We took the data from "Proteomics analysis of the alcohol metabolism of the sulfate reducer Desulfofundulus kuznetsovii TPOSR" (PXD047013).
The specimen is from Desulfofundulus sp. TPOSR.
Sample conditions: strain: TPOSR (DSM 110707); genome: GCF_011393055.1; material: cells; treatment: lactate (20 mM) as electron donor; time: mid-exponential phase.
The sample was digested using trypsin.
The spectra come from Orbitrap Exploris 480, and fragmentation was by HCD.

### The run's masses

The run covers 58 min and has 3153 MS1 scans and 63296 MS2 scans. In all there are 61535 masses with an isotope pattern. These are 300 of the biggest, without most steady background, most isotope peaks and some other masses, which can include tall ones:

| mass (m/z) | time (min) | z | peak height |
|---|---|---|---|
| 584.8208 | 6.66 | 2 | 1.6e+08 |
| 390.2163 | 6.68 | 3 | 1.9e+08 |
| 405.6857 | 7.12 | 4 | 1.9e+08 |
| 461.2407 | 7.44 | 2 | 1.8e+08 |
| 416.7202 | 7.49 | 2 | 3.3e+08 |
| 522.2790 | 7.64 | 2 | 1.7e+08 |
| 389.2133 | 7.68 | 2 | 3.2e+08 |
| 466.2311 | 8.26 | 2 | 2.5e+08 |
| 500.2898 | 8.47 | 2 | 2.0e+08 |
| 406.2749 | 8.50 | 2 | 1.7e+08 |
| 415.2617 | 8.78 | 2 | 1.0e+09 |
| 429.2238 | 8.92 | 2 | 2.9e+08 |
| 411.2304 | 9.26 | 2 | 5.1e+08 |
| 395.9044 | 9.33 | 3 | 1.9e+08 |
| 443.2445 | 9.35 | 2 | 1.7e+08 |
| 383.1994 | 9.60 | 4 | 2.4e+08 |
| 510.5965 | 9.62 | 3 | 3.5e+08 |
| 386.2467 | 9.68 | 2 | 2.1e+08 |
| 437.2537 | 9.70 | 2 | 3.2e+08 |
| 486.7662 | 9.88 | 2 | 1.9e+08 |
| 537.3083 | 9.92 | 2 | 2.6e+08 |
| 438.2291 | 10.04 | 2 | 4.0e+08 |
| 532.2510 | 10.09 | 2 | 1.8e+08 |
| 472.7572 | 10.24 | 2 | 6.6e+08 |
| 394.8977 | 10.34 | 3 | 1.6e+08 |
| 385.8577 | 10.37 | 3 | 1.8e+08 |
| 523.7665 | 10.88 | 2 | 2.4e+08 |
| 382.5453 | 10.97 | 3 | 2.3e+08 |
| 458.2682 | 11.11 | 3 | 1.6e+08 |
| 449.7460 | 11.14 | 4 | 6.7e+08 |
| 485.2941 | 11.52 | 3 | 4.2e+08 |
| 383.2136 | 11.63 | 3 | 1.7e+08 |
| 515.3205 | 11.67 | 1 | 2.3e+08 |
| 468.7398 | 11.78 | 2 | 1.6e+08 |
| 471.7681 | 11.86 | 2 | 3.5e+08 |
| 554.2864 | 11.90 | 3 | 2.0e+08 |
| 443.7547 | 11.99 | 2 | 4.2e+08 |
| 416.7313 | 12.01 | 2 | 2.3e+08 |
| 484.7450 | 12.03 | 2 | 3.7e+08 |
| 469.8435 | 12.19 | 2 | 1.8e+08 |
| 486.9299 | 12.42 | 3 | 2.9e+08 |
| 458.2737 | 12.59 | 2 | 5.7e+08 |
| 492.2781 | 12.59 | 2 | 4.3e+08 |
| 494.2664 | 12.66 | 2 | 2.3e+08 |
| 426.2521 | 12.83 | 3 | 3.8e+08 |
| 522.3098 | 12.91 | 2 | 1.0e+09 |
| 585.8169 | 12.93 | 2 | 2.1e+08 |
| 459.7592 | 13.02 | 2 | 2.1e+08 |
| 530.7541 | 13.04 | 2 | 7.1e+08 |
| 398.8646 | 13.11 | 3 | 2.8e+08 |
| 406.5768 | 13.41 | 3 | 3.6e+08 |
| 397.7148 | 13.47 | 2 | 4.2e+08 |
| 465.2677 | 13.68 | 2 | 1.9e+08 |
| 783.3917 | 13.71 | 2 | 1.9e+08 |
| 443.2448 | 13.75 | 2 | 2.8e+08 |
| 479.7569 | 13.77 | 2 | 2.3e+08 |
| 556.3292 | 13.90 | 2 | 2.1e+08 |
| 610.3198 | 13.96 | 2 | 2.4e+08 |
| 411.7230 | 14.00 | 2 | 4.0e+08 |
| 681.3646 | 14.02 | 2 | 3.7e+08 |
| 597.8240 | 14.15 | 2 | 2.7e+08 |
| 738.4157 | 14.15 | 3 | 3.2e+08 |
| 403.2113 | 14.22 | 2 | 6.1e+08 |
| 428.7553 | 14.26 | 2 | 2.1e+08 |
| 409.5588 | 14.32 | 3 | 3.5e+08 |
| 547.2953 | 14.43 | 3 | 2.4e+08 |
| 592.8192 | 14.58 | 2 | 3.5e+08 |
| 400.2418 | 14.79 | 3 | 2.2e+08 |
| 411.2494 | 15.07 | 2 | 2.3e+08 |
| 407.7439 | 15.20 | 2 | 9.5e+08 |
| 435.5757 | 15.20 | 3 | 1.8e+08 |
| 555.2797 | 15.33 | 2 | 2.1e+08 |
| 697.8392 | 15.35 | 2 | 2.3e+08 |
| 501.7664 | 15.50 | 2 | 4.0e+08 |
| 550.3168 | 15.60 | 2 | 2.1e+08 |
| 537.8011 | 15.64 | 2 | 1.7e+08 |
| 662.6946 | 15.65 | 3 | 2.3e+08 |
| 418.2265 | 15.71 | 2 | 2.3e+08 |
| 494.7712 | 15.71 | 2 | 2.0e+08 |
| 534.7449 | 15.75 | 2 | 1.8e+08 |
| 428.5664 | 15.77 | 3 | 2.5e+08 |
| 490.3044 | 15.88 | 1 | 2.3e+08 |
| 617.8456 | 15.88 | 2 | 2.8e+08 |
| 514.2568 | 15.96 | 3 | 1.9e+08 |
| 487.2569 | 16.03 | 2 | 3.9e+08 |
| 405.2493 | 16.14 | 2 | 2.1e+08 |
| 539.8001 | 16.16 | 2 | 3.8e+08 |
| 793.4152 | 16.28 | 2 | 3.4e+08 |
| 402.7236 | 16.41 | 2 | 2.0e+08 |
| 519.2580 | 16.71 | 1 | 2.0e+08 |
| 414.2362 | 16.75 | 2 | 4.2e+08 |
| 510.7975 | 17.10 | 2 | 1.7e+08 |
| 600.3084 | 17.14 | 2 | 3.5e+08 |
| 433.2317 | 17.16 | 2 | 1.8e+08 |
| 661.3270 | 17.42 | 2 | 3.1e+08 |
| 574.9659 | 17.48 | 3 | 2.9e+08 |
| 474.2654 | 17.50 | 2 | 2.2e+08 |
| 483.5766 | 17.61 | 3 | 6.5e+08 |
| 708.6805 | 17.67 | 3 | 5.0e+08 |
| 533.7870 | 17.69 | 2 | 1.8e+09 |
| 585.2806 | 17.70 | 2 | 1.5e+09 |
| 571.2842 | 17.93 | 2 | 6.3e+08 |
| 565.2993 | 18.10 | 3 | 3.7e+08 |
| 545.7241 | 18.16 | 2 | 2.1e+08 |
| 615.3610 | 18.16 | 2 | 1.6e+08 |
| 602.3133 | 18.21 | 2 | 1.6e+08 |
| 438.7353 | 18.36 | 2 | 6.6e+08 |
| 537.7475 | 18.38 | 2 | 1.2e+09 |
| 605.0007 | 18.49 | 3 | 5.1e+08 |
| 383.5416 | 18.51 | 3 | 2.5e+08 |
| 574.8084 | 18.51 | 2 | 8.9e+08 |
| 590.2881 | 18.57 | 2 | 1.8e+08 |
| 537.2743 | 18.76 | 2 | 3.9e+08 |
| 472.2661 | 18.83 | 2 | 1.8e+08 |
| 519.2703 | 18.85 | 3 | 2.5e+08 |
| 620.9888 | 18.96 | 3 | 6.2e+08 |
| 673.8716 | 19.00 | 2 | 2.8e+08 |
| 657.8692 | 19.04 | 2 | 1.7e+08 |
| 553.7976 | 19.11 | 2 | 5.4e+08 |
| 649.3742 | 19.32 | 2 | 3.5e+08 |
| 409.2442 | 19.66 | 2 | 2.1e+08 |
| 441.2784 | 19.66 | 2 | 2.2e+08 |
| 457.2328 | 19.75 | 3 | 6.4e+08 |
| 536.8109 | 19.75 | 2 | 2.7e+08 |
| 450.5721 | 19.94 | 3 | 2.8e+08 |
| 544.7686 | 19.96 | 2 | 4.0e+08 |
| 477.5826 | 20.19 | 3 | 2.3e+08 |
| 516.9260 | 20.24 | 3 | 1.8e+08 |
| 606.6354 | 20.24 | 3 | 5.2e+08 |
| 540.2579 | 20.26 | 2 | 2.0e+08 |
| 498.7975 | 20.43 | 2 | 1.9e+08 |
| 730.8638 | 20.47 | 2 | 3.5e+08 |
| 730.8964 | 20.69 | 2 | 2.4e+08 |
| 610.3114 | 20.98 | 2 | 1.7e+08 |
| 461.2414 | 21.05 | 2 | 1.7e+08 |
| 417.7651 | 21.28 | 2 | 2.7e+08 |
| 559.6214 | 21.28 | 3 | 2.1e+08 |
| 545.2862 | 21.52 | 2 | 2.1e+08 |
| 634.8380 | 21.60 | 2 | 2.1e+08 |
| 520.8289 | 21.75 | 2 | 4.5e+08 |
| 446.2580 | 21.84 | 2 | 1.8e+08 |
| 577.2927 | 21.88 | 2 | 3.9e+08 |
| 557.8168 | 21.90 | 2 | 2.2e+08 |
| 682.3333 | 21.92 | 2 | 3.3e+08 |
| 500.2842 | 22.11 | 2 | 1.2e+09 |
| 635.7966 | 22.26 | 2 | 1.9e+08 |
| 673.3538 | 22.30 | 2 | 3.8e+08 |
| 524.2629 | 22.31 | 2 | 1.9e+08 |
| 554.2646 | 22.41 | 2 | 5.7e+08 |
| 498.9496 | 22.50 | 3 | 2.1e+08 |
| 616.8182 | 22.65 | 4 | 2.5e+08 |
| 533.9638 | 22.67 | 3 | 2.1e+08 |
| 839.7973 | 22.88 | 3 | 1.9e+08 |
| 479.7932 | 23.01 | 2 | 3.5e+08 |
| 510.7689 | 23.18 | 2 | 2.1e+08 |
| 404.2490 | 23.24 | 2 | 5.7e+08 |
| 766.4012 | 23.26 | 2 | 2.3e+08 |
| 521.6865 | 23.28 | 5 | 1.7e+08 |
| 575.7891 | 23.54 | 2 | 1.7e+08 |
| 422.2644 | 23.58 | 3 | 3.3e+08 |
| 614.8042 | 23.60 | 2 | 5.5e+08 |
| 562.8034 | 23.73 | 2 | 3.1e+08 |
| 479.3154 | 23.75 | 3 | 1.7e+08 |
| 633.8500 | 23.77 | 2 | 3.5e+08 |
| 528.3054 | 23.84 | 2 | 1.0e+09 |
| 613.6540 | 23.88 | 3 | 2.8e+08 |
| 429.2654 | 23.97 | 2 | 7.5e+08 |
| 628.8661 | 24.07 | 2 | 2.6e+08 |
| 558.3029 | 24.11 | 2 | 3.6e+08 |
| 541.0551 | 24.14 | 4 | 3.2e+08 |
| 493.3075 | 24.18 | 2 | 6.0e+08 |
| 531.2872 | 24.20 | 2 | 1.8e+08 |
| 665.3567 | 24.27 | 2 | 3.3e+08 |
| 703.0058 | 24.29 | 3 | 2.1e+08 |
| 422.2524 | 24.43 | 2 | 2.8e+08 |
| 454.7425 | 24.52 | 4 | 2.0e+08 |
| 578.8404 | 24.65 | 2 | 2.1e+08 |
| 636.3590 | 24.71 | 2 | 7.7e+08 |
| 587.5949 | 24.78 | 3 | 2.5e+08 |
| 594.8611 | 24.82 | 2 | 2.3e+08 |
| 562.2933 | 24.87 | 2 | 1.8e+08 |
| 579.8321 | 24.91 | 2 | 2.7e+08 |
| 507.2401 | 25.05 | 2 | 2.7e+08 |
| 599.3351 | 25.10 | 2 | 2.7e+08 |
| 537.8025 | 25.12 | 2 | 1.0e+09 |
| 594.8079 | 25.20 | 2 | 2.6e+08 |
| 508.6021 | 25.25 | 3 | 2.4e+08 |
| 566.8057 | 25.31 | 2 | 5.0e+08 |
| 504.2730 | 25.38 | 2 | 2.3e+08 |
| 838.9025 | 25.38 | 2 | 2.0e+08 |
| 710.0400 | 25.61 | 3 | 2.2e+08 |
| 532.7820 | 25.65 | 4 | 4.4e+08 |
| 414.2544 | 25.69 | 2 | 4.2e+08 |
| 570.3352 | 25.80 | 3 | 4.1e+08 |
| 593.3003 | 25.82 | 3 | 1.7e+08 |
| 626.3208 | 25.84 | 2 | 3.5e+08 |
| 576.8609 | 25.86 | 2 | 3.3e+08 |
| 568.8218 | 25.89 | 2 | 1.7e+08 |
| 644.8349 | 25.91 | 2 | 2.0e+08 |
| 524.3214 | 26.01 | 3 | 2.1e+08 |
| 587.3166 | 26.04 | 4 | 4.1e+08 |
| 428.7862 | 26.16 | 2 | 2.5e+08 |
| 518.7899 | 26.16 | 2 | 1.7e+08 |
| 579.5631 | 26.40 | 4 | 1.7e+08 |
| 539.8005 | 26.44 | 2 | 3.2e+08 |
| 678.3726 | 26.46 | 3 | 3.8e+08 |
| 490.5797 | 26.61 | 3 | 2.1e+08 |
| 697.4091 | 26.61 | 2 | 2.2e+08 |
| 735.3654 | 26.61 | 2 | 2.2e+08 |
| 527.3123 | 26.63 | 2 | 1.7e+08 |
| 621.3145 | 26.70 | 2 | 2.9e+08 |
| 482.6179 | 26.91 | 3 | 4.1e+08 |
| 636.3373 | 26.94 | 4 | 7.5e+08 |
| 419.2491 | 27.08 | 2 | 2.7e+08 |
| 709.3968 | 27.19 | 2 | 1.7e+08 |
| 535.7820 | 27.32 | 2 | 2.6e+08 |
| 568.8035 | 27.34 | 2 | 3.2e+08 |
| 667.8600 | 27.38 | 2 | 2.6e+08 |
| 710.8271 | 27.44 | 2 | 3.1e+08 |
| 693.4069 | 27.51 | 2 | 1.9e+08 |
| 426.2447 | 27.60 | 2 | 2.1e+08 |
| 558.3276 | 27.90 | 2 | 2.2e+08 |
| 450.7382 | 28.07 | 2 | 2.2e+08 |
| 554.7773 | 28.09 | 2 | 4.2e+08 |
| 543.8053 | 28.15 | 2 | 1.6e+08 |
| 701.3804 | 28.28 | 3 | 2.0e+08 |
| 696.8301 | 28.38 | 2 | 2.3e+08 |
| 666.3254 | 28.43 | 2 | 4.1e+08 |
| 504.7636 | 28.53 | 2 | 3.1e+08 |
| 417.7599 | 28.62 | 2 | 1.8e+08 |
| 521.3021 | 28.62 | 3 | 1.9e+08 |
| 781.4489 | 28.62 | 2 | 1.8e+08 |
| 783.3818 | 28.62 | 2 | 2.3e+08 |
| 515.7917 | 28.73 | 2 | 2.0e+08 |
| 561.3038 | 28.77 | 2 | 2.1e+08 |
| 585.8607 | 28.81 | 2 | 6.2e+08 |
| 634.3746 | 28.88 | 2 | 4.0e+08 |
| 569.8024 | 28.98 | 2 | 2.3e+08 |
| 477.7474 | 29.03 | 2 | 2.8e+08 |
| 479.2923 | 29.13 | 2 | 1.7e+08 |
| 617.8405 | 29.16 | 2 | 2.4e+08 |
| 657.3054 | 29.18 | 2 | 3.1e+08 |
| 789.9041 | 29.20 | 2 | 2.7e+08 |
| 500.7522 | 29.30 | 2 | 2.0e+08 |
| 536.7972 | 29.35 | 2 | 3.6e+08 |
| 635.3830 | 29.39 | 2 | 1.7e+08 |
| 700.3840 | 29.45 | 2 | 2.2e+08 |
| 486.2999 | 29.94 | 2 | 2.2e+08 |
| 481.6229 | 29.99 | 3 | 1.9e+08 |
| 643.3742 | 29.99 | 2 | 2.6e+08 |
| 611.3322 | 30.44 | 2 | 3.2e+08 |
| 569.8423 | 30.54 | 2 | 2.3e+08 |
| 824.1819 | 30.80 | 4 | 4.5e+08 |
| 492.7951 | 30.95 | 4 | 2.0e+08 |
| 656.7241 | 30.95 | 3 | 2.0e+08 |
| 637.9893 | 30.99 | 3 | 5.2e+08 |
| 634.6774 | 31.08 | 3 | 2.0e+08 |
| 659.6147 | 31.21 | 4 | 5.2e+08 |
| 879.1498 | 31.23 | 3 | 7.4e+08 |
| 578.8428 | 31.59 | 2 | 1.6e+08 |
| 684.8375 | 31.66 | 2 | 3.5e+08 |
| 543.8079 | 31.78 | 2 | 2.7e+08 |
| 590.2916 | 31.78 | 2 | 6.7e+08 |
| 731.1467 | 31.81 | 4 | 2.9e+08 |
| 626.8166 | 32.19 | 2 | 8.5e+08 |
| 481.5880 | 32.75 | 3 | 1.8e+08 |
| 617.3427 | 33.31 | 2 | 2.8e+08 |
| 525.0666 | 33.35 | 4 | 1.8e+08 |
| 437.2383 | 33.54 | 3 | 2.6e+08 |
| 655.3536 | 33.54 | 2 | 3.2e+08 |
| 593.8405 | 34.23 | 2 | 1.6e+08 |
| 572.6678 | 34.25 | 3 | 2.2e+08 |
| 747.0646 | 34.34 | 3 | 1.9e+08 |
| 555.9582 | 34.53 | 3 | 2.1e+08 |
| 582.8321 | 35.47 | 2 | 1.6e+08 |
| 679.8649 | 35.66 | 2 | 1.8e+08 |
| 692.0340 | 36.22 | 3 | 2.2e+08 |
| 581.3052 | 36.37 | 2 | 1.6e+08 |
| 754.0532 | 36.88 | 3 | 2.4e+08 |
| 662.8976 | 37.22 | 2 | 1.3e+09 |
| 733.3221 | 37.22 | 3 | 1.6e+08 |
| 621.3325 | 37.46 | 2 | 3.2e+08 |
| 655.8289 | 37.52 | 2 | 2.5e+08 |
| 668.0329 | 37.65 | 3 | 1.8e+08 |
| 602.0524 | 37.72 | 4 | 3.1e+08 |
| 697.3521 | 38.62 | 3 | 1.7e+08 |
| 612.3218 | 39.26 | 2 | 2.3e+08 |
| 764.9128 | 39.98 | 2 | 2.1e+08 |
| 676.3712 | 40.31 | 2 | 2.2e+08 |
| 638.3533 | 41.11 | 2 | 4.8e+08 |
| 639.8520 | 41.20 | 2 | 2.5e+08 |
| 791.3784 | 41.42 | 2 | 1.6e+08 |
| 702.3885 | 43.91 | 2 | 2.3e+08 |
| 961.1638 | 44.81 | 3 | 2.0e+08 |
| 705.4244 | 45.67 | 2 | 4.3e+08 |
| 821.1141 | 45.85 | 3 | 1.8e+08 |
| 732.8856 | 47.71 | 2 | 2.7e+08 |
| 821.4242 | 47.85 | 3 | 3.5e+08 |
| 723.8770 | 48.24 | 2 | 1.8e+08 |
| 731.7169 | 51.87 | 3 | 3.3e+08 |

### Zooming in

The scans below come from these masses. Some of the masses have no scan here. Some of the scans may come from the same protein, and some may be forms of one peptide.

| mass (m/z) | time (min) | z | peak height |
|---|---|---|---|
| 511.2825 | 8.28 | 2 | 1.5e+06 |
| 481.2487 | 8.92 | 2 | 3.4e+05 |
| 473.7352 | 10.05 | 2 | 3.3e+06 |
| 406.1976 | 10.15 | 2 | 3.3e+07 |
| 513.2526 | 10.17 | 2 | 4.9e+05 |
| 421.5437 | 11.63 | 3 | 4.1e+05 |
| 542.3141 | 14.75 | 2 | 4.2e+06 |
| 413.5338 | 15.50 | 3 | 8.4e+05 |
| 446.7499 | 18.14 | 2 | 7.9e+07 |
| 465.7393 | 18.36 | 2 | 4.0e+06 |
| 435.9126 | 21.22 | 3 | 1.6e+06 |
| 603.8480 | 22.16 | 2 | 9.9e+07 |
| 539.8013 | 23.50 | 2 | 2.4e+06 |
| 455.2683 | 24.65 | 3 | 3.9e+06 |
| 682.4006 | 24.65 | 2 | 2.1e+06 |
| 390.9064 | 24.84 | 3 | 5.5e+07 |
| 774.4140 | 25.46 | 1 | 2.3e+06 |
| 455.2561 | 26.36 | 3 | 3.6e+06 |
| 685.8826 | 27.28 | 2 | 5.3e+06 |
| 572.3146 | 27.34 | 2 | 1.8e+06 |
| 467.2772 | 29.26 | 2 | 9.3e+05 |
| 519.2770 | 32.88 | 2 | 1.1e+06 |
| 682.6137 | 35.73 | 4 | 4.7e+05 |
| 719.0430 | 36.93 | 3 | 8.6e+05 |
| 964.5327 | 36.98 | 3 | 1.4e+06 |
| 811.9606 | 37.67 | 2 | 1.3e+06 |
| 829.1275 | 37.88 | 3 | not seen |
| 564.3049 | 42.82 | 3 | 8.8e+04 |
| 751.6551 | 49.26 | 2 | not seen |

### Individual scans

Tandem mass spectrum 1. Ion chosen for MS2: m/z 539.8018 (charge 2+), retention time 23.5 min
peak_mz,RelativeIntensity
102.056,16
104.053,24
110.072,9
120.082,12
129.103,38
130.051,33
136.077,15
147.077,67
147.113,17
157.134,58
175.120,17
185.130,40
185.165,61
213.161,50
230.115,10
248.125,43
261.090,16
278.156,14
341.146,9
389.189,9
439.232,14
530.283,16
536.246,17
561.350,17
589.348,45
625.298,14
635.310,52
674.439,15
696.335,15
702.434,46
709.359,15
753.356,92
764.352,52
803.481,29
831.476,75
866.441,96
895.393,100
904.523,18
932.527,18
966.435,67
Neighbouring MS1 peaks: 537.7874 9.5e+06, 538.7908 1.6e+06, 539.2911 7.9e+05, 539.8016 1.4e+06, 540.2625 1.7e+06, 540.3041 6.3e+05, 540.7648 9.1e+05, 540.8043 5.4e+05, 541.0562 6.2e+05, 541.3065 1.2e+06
Peak assignments: y(1) +Q 147.08 | y(2) +T 248.13 | b(5) 589.35 | b(6) +L 702.43 | b(7) +E 831.48 | b(8) +T 932.53 | y(1)-NH3 130.05 | y(2)-H2O 230.12 | a(5) 561.35 | a(6) 674.44 | a(7) 803.48 | a(8) 904.52 | imm E 102.06 | imm Y 136.08
Suggested sequence: RIYGVLETQ
ID confidence: 99%
Other candidates: none in contention

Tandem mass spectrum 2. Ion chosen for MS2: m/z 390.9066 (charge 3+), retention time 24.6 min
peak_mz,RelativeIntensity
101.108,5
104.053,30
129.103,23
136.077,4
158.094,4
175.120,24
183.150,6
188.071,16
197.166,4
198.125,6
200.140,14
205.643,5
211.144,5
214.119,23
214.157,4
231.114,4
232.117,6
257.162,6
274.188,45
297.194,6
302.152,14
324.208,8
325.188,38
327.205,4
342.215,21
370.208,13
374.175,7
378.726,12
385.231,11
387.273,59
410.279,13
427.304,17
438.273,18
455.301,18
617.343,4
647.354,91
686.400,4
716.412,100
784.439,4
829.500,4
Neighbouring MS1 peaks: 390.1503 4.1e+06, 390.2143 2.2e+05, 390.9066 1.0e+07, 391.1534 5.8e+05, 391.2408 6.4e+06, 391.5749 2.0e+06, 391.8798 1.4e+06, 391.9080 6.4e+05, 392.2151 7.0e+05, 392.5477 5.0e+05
Peak assignments: y(1) +R 175.12 | y(2) +V 274.19 | y(3) +L 387.27 | y(6) +PS(-18.01)Y 716.41 | y(7) +I 829.50 | b(3) +KVN 342.22 | b(4) +I 455.30 | b(7) +PS(-18.01)Y 784.44 | y(1)-NH3 158.09 | y(2)-NH3 257.16 | b(2)-NH3 211.14 | b(3)-H2O 324.21 | b(3)-NH3 325.19 | b(4)-NH3 438.27 | a(1) 101.11 | a(4) 427.30 | precursor-NH3^3 385.23 | internal VN 214.12 | internal VNI 327.21 | imm Y 136.08
Suggested sequence: KVNIPS(-18.01)YLVR
ID confidence: 85%
Other candidates: none in contention

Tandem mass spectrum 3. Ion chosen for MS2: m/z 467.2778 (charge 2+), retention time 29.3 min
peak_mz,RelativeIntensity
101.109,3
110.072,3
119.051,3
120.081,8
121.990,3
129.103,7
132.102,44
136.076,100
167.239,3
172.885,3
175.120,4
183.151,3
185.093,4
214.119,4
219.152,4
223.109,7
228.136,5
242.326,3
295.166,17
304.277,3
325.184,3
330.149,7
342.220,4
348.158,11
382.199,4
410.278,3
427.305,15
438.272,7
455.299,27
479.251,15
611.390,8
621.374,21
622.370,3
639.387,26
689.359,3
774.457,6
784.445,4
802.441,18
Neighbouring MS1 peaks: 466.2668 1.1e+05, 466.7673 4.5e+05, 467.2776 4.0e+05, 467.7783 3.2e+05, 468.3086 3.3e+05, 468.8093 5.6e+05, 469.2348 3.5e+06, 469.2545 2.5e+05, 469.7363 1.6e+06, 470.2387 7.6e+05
Peak assignments: y(1) +L 132.10 | y(2) +Y 295.17 | y(3) +S 382.20 | y(4) +P 479.25 | b(4) 455.30 | b(6) +PS 639.39 | b(7) +Y 802.44 | y(6)-NH3 689.36 | b(3)-NH3 325.18 | b(4)-NH3 438.27 | b(6)-H2O 621.37 | b(7)-H2O 784.45 | a(1) 101.11 | a(4) 427.31 | a(6) 611.39 | a(7) 774.46 | internal PS 185.09 | internal VN 214.12 | internal NI 228.14 | internal PSY 348.16 | imm Y 136.08
Suggested sequence: KVNIPSYL
ID confidence: 99%
Other candidates: none in contention

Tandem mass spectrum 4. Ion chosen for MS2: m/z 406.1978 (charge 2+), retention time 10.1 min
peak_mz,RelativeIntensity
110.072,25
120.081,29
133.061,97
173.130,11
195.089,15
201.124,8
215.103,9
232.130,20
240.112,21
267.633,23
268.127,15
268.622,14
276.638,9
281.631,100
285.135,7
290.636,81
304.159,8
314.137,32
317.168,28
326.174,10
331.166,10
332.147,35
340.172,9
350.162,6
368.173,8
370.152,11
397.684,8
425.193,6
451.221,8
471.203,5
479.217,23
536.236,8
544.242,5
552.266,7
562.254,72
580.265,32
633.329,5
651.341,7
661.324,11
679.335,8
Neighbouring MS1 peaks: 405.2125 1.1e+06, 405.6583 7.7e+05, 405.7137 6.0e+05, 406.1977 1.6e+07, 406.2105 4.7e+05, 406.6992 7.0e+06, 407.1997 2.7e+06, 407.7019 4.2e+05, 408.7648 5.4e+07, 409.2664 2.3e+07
Peak assignments: y(1) +N 133.06 | y(2) +V 232.13 | b(2) +HG 195.09 | b(3) +H 332.15 | b(4) +F 479.22 | b(4)^2 240.11 | b(5) +T 580.27 | b(5)^2 290.64 | b(6) +V 679.34 | b(6)^2 340.17 | y(2)-NH3 215.10 | b(3)-H2O 314.14 | b(5)-H2O 562.25 | b(5)-H2O^2 281.63 | b(6)-H2O 661.32 | b(6)-H2O^2 331.17 | a(4) 451.22 | a(5) 552.27 | a(6) 651.34 | precursor-NH3^2 397.68 | internal TV-CO 173.13 | internal TV 201.12 | internal HF 285.14 | imm H 110.07 | imm F 120.08
Suggested sequence: HGHFTVN
ID confidence: 95%
Other candidates: none in contention

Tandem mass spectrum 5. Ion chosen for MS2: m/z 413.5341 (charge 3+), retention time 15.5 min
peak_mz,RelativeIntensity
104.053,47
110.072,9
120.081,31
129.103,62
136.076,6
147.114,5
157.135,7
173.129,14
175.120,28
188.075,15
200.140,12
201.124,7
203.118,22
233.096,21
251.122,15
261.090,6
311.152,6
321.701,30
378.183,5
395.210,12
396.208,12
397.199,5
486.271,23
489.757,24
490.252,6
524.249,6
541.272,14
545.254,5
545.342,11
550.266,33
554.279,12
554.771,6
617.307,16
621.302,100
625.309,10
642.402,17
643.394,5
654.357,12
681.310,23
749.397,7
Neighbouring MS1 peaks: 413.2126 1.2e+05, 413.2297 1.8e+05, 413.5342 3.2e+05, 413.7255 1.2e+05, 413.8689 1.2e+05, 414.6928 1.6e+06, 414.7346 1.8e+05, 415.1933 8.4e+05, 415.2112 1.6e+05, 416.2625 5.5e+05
Peak assignments: none made
Suggested sequence: not identified

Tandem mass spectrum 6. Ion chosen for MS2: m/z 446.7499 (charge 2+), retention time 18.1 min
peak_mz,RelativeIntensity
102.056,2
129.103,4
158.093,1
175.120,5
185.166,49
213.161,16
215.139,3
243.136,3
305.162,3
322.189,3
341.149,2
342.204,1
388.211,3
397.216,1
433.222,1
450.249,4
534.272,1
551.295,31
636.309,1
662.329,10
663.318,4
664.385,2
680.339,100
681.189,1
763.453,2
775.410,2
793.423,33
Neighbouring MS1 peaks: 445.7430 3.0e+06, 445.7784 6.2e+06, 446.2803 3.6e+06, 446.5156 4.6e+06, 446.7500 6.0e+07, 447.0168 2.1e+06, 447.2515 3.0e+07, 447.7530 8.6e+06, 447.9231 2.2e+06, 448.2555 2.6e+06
Peak assignments: y(1) +R 175.12 | y(2) +F 322.19 | y(3) +Q 450.25 | y(4) +T 551.30 | y(5) +E 680.34 | y(6) +L 793.42 | y(6)^2 397.22 | b(2) +VL 213.16 | b(3) +E 342.20 | y(1)-NH3 158.09 | y(2)-NH3 305.16 | y(3)-NH3 433.22 | y(4)-NH3 534.27 | y(5)-H2O 662.33 | y(5)-NH3 663.32 | y(6)-H2O 775.41 | y(6)-H2O^2 388.21 | a(2) 185.17 | internal LE-CO 215.14 | internal LE 243.14 | imm E 102.06
Suggested sequence: VLETQFR
ID confidence: 99%
Other candidates: none in contention

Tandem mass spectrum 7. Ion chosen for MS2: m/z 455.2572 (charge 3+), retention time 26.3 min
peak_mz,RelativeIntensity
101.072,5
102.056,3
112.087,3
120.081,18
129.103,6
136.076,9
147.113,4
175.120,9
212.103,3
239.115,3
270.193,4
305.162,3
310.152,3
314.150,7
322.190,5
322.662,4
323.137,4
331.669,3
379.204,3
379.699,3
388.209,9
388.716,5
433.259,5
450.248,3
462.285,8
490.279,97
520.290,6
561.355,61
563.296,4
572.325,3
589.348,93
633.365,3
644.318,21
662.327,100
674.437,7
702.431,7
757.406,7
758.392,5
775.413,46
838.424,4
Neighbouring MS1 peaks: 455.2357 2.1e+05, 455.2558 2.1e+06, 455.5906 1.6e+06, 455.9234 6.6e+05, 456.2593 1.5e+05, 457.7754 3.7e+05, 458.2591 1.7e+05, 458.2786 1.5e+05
Against scan 6, the neutral mass is about 471.26 Da heavier. Shared peaks include that scan's y(1), y(2) and y(3).
Peak assignments: y(1) +R 175.12 | y(2) +F 322.19 | y(3) +Q 450.25 | y(5) +ET(-18.01) 662.33 | y(5)^2 331.67 | y(6) +L 775.41 | y(6)^2 388.21 | b(2) +RI 270.19 | b(3) +Y 433.26 | b(4) +G 490.28 | b(5) +V 589.35 | b(6) +L 702.43 | y(2)-NH3 305.16 | y(5)-H2O 644.32 | y(5)-H2O^2 322.66 | y(6)-H2O 757.41 | y(6)-NH3 758.39 | y(6)-H2O^2 379.20 | y(6)-NH3^2 379.70 | b(5)-NH3 572.33 | a(4) 462.29 | a(5) 561.36 | a(6) 674.44 | internal T(-18.01)Q 212.10 | imm Q 101.07 | imm E 102.06 | imm R-NH3 112.09 | imm F 120.08 | imm Y 136.08
Suggested sequence: RIYGVLET(-18.01)QFR
ID confidence: 60%
Other candidates: RIYGVLE(-18.01)TQFR (confidence 30%)
Localization is not certain.

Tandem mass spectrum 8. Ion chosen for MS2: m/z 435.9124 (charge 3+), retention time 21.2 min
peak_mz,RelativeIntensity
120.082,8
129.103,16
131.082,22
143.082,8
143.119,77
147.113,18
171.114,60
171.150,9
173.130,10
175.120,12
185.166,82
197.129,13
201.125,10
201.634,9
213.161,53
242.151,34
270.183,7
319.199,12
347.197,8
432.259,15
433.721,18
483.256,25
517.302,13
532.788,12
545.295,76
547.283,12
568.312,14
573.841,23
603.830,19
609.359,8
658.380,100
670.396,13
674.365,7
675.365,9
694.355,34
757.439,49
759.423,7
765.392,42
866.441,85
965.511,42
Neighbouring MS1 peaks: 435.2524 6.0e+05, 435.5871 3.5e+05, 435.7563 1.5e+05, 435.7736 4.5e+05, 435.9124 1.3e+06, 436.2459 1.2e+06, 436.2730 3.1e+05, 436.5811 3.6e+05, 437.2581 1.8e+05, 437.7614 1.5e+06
Peak assignments: none made
Suggested sequence: not identified

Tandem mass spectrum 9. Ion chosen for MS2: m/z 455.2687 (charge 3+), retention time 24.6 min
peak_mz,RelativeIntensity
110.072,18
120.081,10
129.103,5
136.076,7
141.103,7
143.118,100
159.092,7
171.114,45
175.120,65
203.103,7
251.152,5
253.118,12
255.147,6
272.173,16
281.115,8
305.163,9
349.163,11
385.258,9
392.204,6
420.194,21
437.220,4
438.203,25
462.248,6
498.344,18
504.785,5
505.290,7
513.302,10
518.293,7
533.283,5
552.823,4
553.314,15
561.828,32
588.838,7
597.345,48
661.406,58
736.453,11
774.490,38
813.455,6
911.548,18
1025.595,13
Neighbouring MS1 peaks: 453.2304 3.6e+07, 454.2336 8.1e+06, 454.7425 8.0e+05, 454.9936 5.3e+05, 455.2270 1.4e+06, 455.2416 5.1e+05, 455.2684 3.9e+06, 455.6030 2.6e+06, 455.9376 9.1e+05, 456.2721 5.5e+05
Peak assignments: y(1) +R 175.12 | y(2) +P 272.17 | y(3) +I 385.26 | y(4) +I 498.34 | y(5) +Y 661.41 | y(6) +L 774.49 | y(7) +H 911.55 | y(8) +N 1025.60 | y(8)^2 513.30 | y(9)^2 +P 561.83 | y(10)^2 +A 597.35 | b(2) +AV 171.11 | y(2)-NH3 255.15 | y(8)-NH3^2 504.79 | y(9)-NH3^2 553.31 | y(10)-NH3^2 588.84 | a(2) 143.12 | internal HL 251.15 | internal PNH 349.16 | internal PNHL 462.25 | imm H 110.07 | imm Y 136.08
Suggested sequence: AVAPNHLYIIPR
ID confidence: 99%
Other candidates: none in contention

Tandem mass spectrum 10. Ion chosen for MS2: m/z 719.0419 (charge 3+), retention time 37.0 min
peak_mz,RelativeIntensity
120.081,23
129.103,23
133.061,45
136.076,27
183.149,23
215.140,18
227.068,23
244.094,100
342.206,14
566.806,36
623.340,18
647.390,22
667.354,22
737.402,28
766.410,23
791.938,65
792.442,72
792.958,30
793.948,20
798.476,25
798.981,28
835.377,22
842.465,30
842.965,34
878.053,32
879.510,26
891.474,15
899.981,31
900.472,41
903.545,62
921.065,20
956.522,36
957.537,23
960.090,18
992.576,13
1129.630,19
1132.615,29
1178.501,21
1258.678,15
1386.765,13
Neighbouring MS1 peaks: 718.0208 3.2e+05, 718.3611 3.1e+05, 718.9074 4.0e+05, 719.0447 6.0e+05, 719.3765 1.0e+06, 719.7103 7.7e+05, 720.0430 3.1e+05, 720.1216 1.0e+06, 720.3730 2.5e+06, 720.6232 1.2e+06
Peak assignments: y(6) 766.41 | y(7) +I 879.51 | y(8) +L 992.58 | y(9) +H 1129.63 | y(10) +E 1258.68 | y(11) +Q 1386.77 | y(13)^2 +PV 791.94 | y(14)^2 +T 842.47 | y(15)^2 +D 899.98 | y(16)^2 +I 956.52 | b(2) +DQ 244.09 | y(1)-H2O 129.10 | y(15)-NH3^2 891.47 | b(2)-NH3 227.07 | internal IVE 342.21 | imm Y 136.08 | y(13)^2 isotope 792.44 | y(14)^2 isotope 842.97
Suggested sequence: DQIDTPVQEHLIVELYS(+27.99)K
ID confidence: 35%
Other candidates: none in contention

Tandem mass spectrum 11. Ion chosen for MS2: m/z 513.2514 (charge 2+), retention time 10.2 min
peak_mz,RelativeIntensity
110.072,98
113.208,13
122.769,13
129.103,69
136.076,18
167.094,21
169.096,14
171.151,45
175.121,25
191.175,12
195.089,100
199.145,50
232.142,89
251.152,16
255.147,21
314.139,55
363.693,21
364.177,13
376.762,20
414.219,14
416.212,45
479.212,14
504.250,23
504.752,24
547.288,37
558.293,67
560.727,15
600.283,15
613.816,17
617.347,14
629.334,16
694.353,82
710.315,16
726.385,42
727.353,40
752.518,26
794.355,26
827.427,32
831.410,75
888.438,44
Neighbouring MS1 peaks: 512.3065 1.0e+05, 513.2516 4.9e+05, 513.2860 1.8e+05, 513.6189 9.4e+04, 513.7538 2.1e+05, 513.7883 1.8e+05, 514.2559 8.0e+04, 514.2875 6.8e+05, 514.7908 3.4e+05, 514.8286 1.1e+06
Relative to scan 4, this peptide measures about 214.11 Da heavier. The two peak together, so the shorter may have broken off the longer in the ion source. Recurring here: scan 4's b(2) and b(4). Shifted by that mass: scan 4's b(5) to 794.36 (b(7) here).
Peak assignments: y(1) +R 175.12 | y(2) +G 232.14 | y(5) +TVN(+0.98) 547.29 | y(6) +F 694.35 | y(7) +H 831.41 | y(7)^2 416.21 | y(8) +G 888.44 | b(2) +HG 195.09 | b(4) +HF 479.21 | b(7) +TVN(+0.98) 794.36 | b(3)-H2O 314.14 | a(2) 167.09 | precursor-H2O^2 504.25 | imm H 110.07 | precursor-H2O^2 isotope 504.75
Suggested sequence: HGHFTVN(+0.98)GR
ID confidence: 99%
Other candidates: none in contention

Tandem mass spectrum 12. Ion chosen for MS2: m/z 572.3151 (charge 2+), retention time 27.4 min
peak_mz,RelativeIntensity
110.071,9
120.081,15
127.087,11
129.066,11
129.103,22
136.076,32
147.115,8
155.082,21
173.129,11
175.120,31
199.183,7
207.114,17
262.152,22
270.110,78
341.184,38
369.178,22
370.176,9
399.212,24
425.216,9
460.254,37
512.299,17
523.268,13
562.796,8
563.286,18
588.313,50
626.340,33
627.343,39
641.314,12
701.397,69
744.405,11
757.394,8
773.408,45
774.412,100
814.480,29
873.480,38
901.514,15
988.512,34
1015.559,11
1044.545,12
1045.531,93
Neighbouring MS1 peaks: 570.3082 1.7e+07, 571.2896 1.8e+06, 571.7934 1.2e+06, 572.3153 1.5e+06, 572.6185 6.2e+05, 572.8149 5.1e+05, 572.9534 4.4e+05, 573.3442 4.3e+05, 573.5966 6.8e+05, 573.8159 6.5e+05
Peak assignments: y(1) +R 175.12 | y(6) 701.40 | y(8) +VT 901.51 | y(10) +GG 1015.56 | y(5)-NH3 627.34 | b(5)-H2O 425.22
Suggested sequence: QGGVTGENLLR
ID confidence: 65%
Other candidates: none in contention

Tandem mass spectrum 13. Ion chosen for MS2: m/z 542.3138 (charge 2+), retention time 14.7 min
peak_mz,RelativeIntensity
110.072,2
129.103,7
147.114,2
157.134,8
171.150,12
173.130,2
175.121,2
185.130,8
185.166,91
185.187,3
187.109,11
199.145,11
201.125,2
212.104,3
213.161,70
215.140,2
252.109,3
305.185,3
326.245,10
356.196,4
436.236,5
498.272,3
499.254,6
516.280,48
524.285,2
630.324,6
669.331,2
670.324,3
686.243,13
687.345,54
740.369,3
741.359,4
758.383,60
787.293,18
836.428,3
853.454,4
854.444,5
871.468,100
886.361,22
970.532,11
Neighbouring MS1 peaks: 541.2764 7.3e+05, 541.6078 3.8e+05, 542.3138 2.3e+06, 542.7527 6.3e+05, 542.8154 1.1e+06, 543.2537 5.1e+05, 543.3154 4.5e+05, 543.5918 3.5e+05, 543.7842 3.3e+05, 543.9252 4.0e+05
Peak assignments: y(1) +K 147.11 | y(3) +TG 305.19 | y(5) +PN 516.28 | y(6) +N 630.32 | y(7) +G 687.35 | y(8) +A 758.38 | y(9) +L 871.47 | y(9)^2 436.24 | y(10) +V 970.53 | b(2) +IV 213.16 | b(3) +L 326.25 | y(1)-H2O 129.10 | y(2)-NH3 187.11 | y(5)-H2O 498.27 | y(5)-NH3 499.25 | y(7)-H2O 669.33 | y(7)-NH3 670.32 | y(8)-H2O 740.37 | y(8)-NH3 741.36 | y(9)-H2O 853.45 | y(9)-NH3 854.44 | a(2) 185.17 | internal LA-CO 157.13 | internal LA 185.13 | internal NP 212.10 | internal LAGN 356.20
Suggested sequence: IVLAGNPNTGK
ID confidence: 99%
Other candidates: none in contention

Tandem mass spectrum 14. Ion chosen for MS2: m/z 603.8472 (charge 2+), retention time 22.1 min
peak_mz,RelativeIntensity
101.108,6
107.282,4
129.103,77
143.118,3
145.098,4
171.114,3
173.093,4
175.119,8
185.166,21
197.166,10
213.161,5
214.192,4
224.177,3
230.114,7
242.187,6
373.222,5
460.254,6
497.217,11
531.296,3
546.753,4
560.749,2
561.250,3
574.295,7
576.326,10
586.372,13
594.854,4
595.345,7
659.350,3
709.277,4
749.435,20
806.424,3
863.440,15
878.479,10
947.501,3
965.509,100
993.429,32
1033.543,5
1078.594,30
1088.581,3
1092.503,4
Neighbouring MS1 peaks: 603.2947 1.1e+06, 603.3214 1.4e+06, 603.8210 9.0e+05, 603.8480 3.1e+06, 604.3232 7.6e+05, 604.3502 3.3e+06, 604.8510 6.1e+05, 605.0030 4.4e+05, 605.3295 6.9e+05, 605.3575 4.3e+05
Peak assignments: y(1) +R 175.12 | y(5) 586.37 | y(6) +Y 749.44 | y(7) +E 878.48 | y(8) +S 965.51 | y(9) +I 1078.59 | b(2) +KI 242.19 | b(8)^2 460.25 | y(8)-H2O 947.50 | b(2)-H2O 224.18 | a(1) 101.11 | a(2) 214.19 | internal GL-CO 143.12 | internal GL 171.11
Suggested sequence: KISEYGLQLR
ID confidence: 99%
Other candidates: none in contention

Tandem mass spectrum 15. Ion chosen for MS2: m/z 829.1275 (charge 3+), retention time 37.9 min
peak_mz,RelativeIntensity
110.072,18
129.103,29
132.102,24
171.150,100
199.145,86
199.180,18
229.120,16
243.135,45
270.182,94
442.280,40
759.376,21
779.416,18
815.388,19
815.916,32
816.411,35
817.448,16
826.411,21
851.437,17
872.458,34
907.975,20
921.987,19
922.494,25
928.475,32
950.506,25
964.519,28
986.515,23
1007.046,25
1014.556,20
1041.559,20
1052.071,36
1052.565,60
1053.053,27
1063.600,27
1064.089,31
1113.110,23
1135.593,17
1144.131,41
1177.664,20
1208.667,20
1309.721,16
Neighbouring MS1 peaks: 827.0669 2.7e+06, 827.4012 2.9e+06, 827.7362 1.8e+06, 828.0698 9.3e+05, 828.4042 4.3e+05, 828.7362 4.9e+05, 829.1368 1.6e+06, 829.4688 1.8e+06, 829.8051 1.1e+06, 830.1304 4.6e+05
Peak assignments: y(1) +L 132.10 | y(18)^2 1052.07 | y(20)^2 +AL 1144.13 | b(2) +VV 199.15 | b(3) +A 270.18 | b(11) 1208.67 | b(12) +T 1309.72 | b(15)^2 +PVQ 817.45 | b(17)^2 +EH 950.51 | b(18)^2 +L 1007.05 | b(19)^2 +I 1063.60 | b(20)^2 +V 1113.11 | y(2)-H2O 243.14 | y(20)-NH3^2 1135.59 | a(2) 171.15 | internal ID 229.12 | imm H 110.07 | y(18)^2 isotope 1052.57
Suggested sequence: VVALPTRDQIDTPVQEHLIVEL
ID confidence: 99%
Other candidates: none in contention

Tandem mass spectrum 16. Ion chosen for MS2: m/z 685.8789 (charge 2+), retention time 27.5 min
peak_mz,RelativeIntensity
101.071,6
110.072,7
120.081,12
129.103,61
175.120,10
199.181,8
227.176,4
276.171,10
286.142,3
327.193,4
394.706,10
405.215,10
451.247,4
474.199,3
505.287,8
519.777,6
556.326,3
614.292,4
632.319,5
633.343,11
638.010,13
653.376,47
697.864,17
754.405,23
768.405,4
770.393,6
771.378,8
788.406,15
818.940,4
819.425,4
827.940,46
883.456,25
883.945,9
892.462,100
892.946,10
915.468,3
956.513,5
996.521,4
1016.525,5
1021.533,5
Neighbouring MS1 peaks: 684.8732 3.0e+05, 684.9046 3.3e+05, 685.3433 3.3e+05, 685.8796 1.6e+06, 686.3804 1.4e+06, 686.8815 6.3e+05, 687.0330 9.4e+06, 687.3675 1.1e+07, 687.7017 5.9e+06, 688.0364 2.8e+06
Peak assignments: y(1) +R 175.12 | y(6) 556.33 | y(7) +P 653.38 | y(7)^2 327.19 | y(8) +D 768.41 | y(9) +F 915.47 | y(10) +T 1016.53 | b(2) +LI 227.18 | a(2) 199.18 | imm Q 101.07 | imm F 120.08
Suggested sequence: LIQTFDPPGVGAR
ID confidence: 99%
Other candidates: none in contention

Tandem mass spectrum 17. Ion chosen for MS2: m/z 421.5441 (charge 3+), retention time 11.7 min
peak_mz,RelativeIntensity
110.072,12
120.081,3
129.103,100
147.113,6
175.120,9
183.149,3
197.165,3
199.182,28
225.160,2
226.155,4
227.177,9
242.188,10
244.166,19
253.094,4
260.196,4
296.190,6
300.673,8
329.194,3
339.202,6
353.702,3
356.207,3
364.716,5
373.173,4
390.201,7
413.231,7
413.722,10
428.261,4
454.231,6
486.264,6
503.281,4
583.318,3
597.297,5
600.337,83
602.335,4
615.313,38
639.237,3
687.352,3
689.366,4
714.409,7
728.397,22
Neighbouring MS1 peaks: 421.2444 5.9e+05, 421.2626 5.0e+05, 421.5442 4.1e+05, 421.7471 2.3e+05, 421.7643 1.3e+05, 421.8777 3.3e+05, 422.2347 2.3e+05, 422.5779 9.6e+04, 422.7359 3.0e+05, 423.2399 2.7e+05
Peak assignments: none made
Suggested sequence: unknown

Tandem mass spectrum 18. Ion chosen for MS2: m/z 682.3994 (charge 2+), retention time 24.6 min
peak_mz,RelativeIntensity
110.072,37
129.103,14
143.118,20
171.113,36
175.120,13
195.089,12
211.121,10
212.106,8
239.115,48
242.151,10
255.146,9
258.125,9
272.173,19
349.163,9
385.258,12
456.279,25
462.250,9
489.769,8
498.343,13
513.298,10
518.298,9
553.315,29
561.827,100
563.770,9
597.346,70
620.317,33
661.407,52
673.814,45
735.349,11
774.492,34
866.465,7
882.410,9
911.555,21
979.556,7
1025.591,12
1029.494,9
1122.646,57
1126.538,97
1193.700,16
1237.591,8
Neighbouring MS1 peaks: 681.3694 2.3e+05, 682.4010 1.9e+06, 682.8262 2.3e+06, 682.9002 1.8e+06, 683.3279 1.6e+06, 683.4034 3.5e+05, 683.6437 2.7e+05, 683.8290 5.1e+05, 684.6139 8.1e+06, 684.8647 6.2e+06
Same neutral mass as scan 9, in a different charge state and at about the same time. The peaks in common include that scan's y(4), y(5), y(6), y(7), y(8), y(8)^2, y(9)^2 and y(10)^2.
Peak assignments: y(1) +R 175.12 | y(2) +P 272.17 | y(3) +I 385.26 | y(4) +I 498.34 | y(5) +Y 661.41 | y(6) +L 774.49 | y(7) +H 911.56 | y(7)^2 456.28 | y(8) +N 1025.59 | y(8)^2 513.30 | y(9) +P 1122.65 | y(9)^2 561.83 | y(10)^2 +A 597.35 | b(2) +AV 171.11 | b(3) +A 242.15 | b(8) 866.47 | y(2)-NH3 255.15 | y(9)-NH3^2 553.32 | a(2) 143.12 | internal PN 212.11 | internal PNH 349.16 | internal PNHL 462.25 | imm H 110.07
Suggested sequence: AVAPNHLYIIPR
ID confidence: 99%
Other candidates: none in contention

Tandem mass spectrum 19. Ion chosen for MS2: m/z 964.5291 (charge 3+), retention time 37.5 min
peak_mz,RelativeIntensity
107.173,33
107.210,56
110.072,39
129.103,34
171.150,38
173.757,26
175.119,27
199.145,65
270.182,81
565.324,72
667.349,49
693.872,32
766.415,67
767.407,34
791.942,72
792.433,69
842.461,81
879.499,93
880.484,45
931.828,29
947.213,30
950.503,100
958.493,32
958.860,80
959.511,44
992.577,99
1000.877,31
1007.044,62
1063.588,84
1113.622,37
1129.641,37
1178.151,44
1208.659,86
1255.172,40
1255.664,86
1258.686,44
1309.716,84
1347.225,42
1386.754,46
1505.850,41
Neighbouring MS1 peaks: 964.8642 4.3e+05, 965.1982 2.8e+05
Peak assignments: y(5) 667.35 | y(6) +V 766.42 | y(7) +I 879.50 | y(8) +L 992.58 | y(9) +H 1129.64 | y(9)^2 565.32 | y(10) +E 1258.69 | y(11) +Q 1386.75 | y(11)^2 693.87 | y(13)^2 +PV 791.94 | y(14)^2 +T 842.46 | y(21)^2 1255.17 | y(23)^2 +AL 1347.23 | b(2) +VV 199.15 | b(3) +A 270.18 | b(11) 1208.66 | b(12) +T 1309.72 | b(14) +PV 1505.85 | b(17)^2 +QEH 950.50 | b(18)^2 +L 1007.04 | b(19)^2 +I 1063.59 | y(1)-H2O 129.10 | a(2) 171.15 | precursor-NH3^3 958.86 | imm H 110.07 | y(21)^2 isotope 1255.66
Suggested sequence: VVALPTRDQIDTPVQEHLIVELYS(+27.99)K
ID confidence: 35%
Other candidates: none in contention

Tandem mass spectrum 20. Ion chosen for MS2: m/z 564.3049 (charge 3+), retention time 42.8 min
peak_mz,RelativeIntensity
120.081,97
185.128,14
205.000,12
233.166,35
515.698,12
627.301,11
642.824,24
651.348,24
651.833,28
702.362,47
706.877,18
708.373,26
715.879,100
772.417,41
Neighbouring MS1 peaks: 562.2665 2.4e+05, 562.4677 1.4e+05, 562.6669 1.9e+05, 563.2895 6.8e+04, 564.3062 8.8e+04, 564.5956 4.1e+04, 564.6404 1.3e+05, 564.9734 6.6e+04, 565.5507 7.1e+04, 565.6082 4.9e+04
Peak assignments: none made
Suggested sequence: unknown

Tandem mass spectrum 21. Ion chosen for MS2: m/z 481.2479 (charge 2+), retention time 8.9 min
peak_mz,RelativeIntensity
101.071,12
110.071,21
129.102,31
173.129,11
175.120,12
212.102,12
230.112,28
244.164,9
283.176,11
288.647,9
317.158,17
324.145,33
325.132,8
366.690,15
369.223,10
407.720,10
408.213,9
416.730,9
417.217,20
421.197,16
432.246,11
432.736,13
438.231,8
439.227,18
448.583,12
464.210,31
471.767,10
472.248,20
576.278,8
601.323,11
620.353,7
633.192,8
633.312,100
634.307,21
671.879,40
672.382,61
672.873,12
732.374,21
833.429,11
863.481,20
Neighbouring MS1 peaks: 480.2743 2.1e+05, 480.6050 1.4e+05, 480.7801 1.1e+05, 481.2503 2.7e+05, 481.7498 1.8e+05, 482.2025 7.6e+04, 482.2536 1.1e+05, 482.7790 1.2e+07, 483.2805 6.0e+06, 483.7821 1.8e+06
Peak assignments: y(1) +R 175.12 | y(3) +YT 439.23 | y(4) +H 576.28 | y(4)^2 288.65 | y(5) +G 633.31 | y(5)^2 317.16 | y(6) +V 732.37 | y(6)^2 366.69 | y(7) +T 833.43 | y(7)^2 417.22 | b(3) +GAT 230.11 | y(7)-H2O^2 408.21 | b(3)-H2O 212.10 | a(2) 101.07 | precursor-H2O^2 472.25 | imm H 110.07
Suggested sequence: GATVGHYTR
ID confidence: 99%
Other candidates: none in contention

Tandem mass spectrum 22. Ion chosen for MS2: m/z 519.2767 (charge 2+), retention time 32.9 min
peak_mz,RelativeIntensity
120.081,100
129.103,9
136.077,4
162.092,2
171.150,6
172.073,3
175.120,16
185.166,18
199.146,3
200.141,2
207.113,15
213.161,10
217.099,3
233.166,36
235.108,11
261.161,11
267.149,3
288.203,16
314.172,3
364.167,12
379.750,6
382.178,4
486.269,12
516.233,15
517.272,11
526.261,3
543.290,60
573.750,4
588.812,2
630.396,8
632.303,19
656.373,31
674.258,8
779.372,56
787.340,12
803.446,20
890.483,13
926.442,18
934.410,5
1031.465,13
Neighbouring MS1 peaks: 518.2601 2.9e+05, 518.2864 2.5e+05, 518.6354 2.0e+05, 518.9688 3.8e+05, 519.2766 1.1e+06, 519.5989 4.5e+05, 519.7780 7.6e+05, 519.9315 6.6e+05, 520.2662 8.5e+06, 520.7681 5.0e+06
Peak assignments: y(1) +R 175.12 | y(4) +PVD 486.27 | y(5) +G 543.29 | y(6) +L 656.37 | y(7) +F 803.45 | y(8) +S 890.48 | b(2) +FS 235.11 | b(3) +F 382.18 | y(5)-NH3 526.26 | b(2)-H2O 217.10 | b(3)-H2O 364.17 | a(2) 207.11 | imm F 120.08
Suggested sequence: FSFLGPVDR
ID confidence: 99%
Other candidates: none in contention
Likely also present: LFFDNDLR [z=2] - b(2) 261.16 | y(2) 288.20 | y(4) 517.27 | y(5) 632.30 | y(6) 779.37 | y(7) 926.44

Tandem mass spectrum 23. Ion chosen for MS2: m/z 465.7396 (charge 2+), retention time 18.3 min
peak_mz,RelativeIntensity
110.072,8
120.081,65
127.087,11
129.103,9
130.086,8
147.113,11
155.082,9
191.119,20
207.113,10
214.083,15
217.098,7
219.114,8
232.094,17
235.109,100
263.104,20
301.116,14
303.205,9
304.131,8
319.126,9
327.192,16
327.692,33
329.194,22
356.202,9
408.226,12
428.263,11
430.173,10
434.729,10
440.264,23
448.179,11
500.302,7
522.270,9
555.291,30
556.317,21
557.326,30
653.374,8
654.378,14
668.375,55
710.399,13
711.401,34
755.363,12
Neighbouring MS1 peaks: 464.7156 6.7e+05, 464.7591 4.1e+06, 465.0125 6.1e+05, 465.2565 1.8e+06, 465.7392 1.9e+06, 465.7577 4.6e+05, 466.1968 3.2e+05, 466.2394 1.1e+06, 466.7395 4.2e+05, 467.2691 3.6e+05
Peak assignments: y(1) +K 147.11 | y(3) +GV 303.21 | y(4) +H 440.26 | y(5) +D 555.29 | y(6) +L 668.38 | y(7)^2 +F 408.23 | b(2) +DF 263.10 | y(1)-H2O 129.10 | y(1)-NH3 130.09 | a(2) 235.11 | imm H 110.07 | imm F 120.08
Suggested sequence: DFLDHGVK
ID confidence: 99%
Other candidates: none in contention

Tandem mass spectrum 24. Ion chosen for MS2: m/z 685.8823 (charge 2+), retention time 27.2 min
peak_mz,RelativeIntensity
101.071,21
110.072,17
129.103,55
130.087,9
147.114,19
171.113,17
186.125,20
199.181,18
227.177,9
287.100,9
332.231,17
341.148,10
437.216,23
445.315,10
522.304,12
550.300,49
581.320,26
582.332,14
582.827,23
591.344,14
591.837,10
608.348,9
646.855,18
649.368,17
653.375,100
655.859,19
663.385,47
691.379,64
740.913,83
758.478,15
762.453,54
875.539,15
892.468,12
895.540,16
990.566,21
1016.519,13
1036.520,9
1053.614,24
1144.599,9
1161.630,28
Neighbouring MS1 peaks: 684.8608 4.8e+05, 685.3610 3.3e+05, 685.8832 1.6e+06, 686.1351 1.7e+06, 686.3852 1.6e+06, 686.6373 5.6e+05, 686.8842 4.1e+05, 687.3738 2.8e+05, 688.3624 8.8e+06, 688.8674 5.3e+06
Same precursor as scan 16 and at about the same time. Recurring here: that scan's b(2), y(7) and y(10).
Peak assignments: y(7) 653.38 | y(10) +TFD 1016.52 | b(2) +LI 227.18 | a(2) 199.18 | imm Q 101.07
Suggested sequence: LIQTFDPPGVGAR
ID confidence: 90%
Other candidates: none in contention

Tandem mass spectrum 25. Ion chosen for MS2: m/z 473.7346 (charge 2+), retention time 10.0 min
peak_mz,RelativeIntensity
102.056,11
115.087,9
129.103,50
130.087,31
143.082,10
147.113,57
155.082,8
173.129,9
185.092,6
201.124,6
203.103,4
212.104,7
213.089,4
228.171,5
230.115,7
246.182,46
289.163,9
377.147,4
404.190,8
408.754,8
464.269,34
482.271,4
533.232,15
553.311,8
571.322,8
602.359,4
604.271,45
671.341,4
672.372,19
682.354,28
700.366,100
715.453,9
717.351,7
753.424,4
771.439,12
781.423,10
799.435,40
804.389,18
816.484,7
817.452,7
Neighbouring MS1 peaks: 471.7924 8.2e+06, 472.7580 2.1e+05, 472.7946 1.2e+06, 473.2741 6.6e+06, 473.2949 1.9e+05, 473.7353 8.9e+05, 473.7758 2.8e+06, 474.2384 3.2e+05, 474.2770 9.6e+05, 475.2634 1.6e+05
Peak assignments: y(3) +GGR 289.16 | y(4) +D 404.19 | y(5) +E 533.23 | y(6) +A 604.27 | y(7) +L 717.35 | y(8) +S 804.39 | b(2) +AA 143.08 | b(3) +S 230.12 | b(3)-H2O 212.10 | a(2) 115.09 | imm E 102.06
Suggested sequence: AASLAEDGGR
ID confidence: 99%
Other candidates: none in contention
Likely also present: ETIRAEVK [z=2] - y(1) 147.11 | y(2) 246.18 | b(5) 571.32 | b(6) 700.37 | y(6) 715.45 | b(7) 799.44

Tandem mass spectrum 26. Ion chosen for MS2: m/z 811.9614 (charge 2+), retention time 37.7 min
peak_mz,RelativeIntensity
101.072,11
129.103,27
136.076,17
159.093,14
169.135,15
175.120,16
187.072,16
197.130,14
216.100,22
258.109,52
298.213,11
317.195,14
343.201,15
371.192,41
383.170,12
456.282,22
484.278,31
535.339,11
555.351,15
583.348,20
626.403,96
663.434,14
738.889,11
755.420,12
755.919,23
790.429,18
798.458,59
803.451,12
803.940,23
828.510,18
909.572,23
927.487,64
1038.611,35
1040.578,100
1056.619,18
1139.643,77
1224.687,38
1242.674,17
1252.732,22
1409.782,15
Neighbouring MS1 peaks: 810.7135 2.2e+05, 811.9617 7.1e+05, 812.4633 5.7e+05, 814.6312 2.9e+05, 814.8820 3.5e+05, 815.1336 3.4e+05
Peak assignments: y(3) +AGR(+14.02) 317.20 | y(6) +PVI 626.40 | y(8) +GD 798.46 | y(9) +E 927.49 | y(10) +L 1040.58 | y(11) +V 1139.64 | y(12) +L 1252.73 | b(2) +GE 187.07 | b(3) +A 258.11 | b(4) +L 371.19 | b(5) +L 484.28 | b(6) +V 583.35 | a(4) 343.20 | a(5) 456.28 | a(6) 555.35 | precursor-NH3^2 803.45 | internal PV-CO 169.14 | internal PV 197.13 | internal ALL 298.21
Suggested sequence: GEALLVLEGDPVIAGR(+14.02)
ID confidence: 50%
Other candidates: none in contention

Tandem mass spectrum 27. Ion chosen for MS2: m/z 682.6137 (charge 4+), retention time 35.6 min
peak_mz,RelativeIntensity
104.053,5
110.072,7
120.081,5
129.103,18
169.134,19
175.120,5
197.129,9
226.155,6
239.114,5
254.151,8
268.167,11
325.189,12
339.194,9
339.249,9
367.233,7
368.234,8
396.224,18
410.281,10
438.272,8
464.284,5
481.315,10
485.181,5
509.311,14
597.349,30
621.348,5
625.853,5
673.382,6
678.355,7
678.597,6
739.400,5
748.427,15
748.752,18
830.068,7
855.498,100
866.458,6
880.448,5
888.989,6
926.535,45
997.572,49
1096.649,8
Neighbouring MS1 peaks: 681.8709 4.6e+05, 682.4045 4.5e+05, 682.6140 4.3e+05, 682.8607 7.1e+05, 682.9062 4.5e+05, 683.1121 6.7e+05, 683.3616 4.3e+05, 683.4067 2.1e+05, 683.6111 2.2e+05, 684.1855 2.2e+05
Peak assignments: y(7) 880.45 | y(12)^2 739.40 | y(19)^3 748.43 | b(4) 485.18 | y(1)-H2O 129.10 | y(11)-H2O^2 673.38 | precursor-NH3^4 678.36 | imm M 104.05 | imm H 110.07
Suggested sequence: MDTHPEIKAQVNEILKDIGREYK
ID confidence: 60%
Other candidates: none in contention

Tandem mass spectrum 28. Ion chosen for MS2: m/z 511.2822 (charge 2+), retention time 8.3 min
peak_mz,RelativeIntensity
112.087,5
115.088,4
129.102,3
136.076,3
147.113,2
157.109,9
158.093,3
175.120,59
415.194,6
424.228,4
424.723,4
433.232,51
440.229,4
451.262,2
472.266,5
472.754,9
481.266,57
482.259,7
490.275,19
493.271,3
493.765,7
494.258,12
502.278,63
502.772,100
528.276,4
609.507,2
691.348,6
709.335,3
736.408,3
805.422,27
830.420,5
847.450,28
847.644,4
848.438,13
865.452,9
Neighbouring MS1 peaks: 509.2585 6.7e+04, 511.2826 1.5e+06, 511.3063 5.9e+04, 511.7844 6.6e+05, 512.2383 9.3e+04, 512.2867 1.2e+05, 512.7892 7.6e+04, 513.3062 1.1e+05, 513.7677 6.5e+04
Peak assignments: y(1) +R 175.12 | y(5) 736.41 | y(6) +E 865.45 | y(6)^2 433.23 | b(3) +REE 415.19 | b(4) +I 528.28 | b(5) +Y 691.35 | b(6) +R 847.45 | b(6)^2 424.23 | y(1)-H2O 157.11 | y(1)-NH3 158.09 | y(6)-NH3 848.44 | y(6)-NH3^2 424.72 | b(6)-NH3 830.42 | precursor-H2O^2 502.28 | precursor-NH3^2 502.77 | imm R-NH3 112.09 | imm Y 136.08
Suggested sequence: REEIYRR
ID confidence: 95%
Other candidates: none in contention

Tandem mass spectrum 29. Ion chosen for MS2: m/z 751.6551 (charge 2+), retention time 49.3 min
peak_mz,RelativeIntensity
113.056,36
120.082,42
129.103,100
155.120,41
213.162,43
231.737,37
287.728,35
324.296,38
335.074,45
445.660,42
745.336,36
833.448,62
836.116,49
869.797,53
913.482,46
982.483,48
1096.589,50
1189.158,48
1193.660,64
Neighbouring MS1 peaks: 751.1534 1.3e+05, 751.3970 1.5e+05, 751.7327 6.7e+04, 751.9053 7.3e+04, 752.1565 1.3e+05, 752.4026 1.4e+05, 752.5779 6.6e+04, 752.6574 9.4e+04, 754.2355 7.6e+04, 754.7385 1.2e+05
Peak assignments: none made
Suggested sequence: none found

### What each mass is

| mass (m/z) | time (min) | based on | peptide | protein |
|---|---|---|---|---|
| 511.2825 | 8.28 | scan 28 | REEIYRR | Ferrous iron transport protein B (A0A1M6J5A2) |
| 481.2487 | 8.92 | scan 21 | GATVGHYTR | Heterodisulfide reductase subunit B (A0A1M6DMQ0) |
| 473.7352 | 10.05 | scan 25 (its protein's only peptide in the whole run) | AASLAEDGGR | Methyl-accepting chemotaxis protein (A0A1M6AJZ8) (rests on one peptide) |
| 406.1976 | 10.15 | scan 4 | HGHFTVN | rpsD |
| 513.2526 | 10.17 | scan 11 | HGHFTVN(+0.98)GR | rpsD |
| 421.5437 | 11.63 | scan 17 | unknown | - |
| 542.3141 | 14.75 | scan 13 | IVLAGNPNTGK | Ferrous iron transport protein B (A0A1M6J5A2) |
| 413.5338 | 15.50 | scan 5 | unknown | - |
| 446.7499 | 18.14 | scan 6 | VLETQFR | rpsD |
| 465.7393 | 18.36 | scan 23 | DFLDHGVK | RNA polymerase, sigma 54 subunit, RpoN/SigL (A0A1M6C491) |
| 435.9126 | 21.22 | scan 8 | unknown | - |
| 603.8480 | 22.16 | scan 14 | KISEYGLQLR | rpsD |
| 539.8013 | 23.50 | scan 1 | RIYGVLETQ | rpsD |
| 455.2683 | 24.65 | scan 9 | AVAPNHLYIIPR | Uncharacterized protein (A0A1M6I0Q8) |
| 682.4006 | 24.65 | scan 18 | AVAPNHLYIIPR | Uncharacterized protein (A0A1M6I0Q8) |
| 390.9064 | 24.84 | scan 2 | KVNIPS(-18.01)YLVR | rpsD |
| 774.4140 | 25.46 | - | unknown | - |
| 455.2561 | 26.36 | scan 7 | RIYGVLET(-18.01)QFR (site uncertain) | rpsD |
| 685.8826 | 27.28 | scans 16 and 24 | LIQTFDPPGVGAR | RNA polymerase, sigma 54 subunit, RpoN/SigL (A0A1M6C491) |
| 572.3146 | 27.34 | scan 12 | QGGVTGENLLR (uncertain) | a variant or close relative of rpsD, if the peptide is right |
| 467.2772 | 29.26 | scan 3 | KVNIPSYL | rpsD |
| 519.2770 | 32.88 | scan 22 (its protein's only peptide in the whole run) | FSFLGPVDR | CvpA family protein (A0A6N7IU83) (rests on one peptide) |
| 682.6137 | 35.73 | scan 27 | MDTHPEIKAQVNEILKDIGREYK (uncertain) | Heterodisulfide reductase subunit B (A0A1M6DMQ0), if the peptide is right |
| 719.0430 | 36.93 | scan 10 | DQIDTPVQEHLIVELYS(+27.99)K (only a guess) | rpsD, if the peptide is right |
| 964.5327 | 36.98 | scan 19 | VVALPTRDQIDTPVQEHLIVELYS(+27.99)K (only a guess) | rpsD, if the peptide is right |
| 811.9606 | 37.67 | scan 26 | GEALLVLEGDPVIAGR(+14.02) (uncertain) | a variant or close relative of Ferrous iron transport protein B (A0A1M6J5A2), if the peptide is right |
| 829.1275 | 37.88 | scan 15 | VVALPTRDQIDTPVQEHLIVEL | rpsD |
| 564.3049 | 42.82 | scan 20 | unknown | - |
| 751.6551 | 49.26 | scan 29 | unknown | - |

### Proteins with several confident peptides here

- Scans 1, 2, 3, 4, 6, 7, 11, 14 and 15: 9 peptides of Small ribosomal subunit protein uS4 (rpsD, A0A1M6GAD1, Desulfofundulus thermosubterraneus). These scans cover residues 49-58, 65-75, 122-140 and 184-205 of its 208 residues. Scans 10, 12 and 19 may belong here too.
- Scans 13 and 28: 2 peptides of Ferrous iron transport protein B (SAMN02745219_02510, A0A1M6J5A2, Desulfofundulus thermosubterraneus). These scans cover residues 20-30 and 218-224 of its 658 residues. Scan 26 may belong here too.
- Scans 16, 23 and 24: 2 peptides of RNA polymerase, sigma 54 subunit, RpoN/SigL (SAMN02745219_00589, A0A1M6C491, Desulfofundulus thermosubterraneus). These scans cover residues 176-188 and 348-355 of its 471 residues.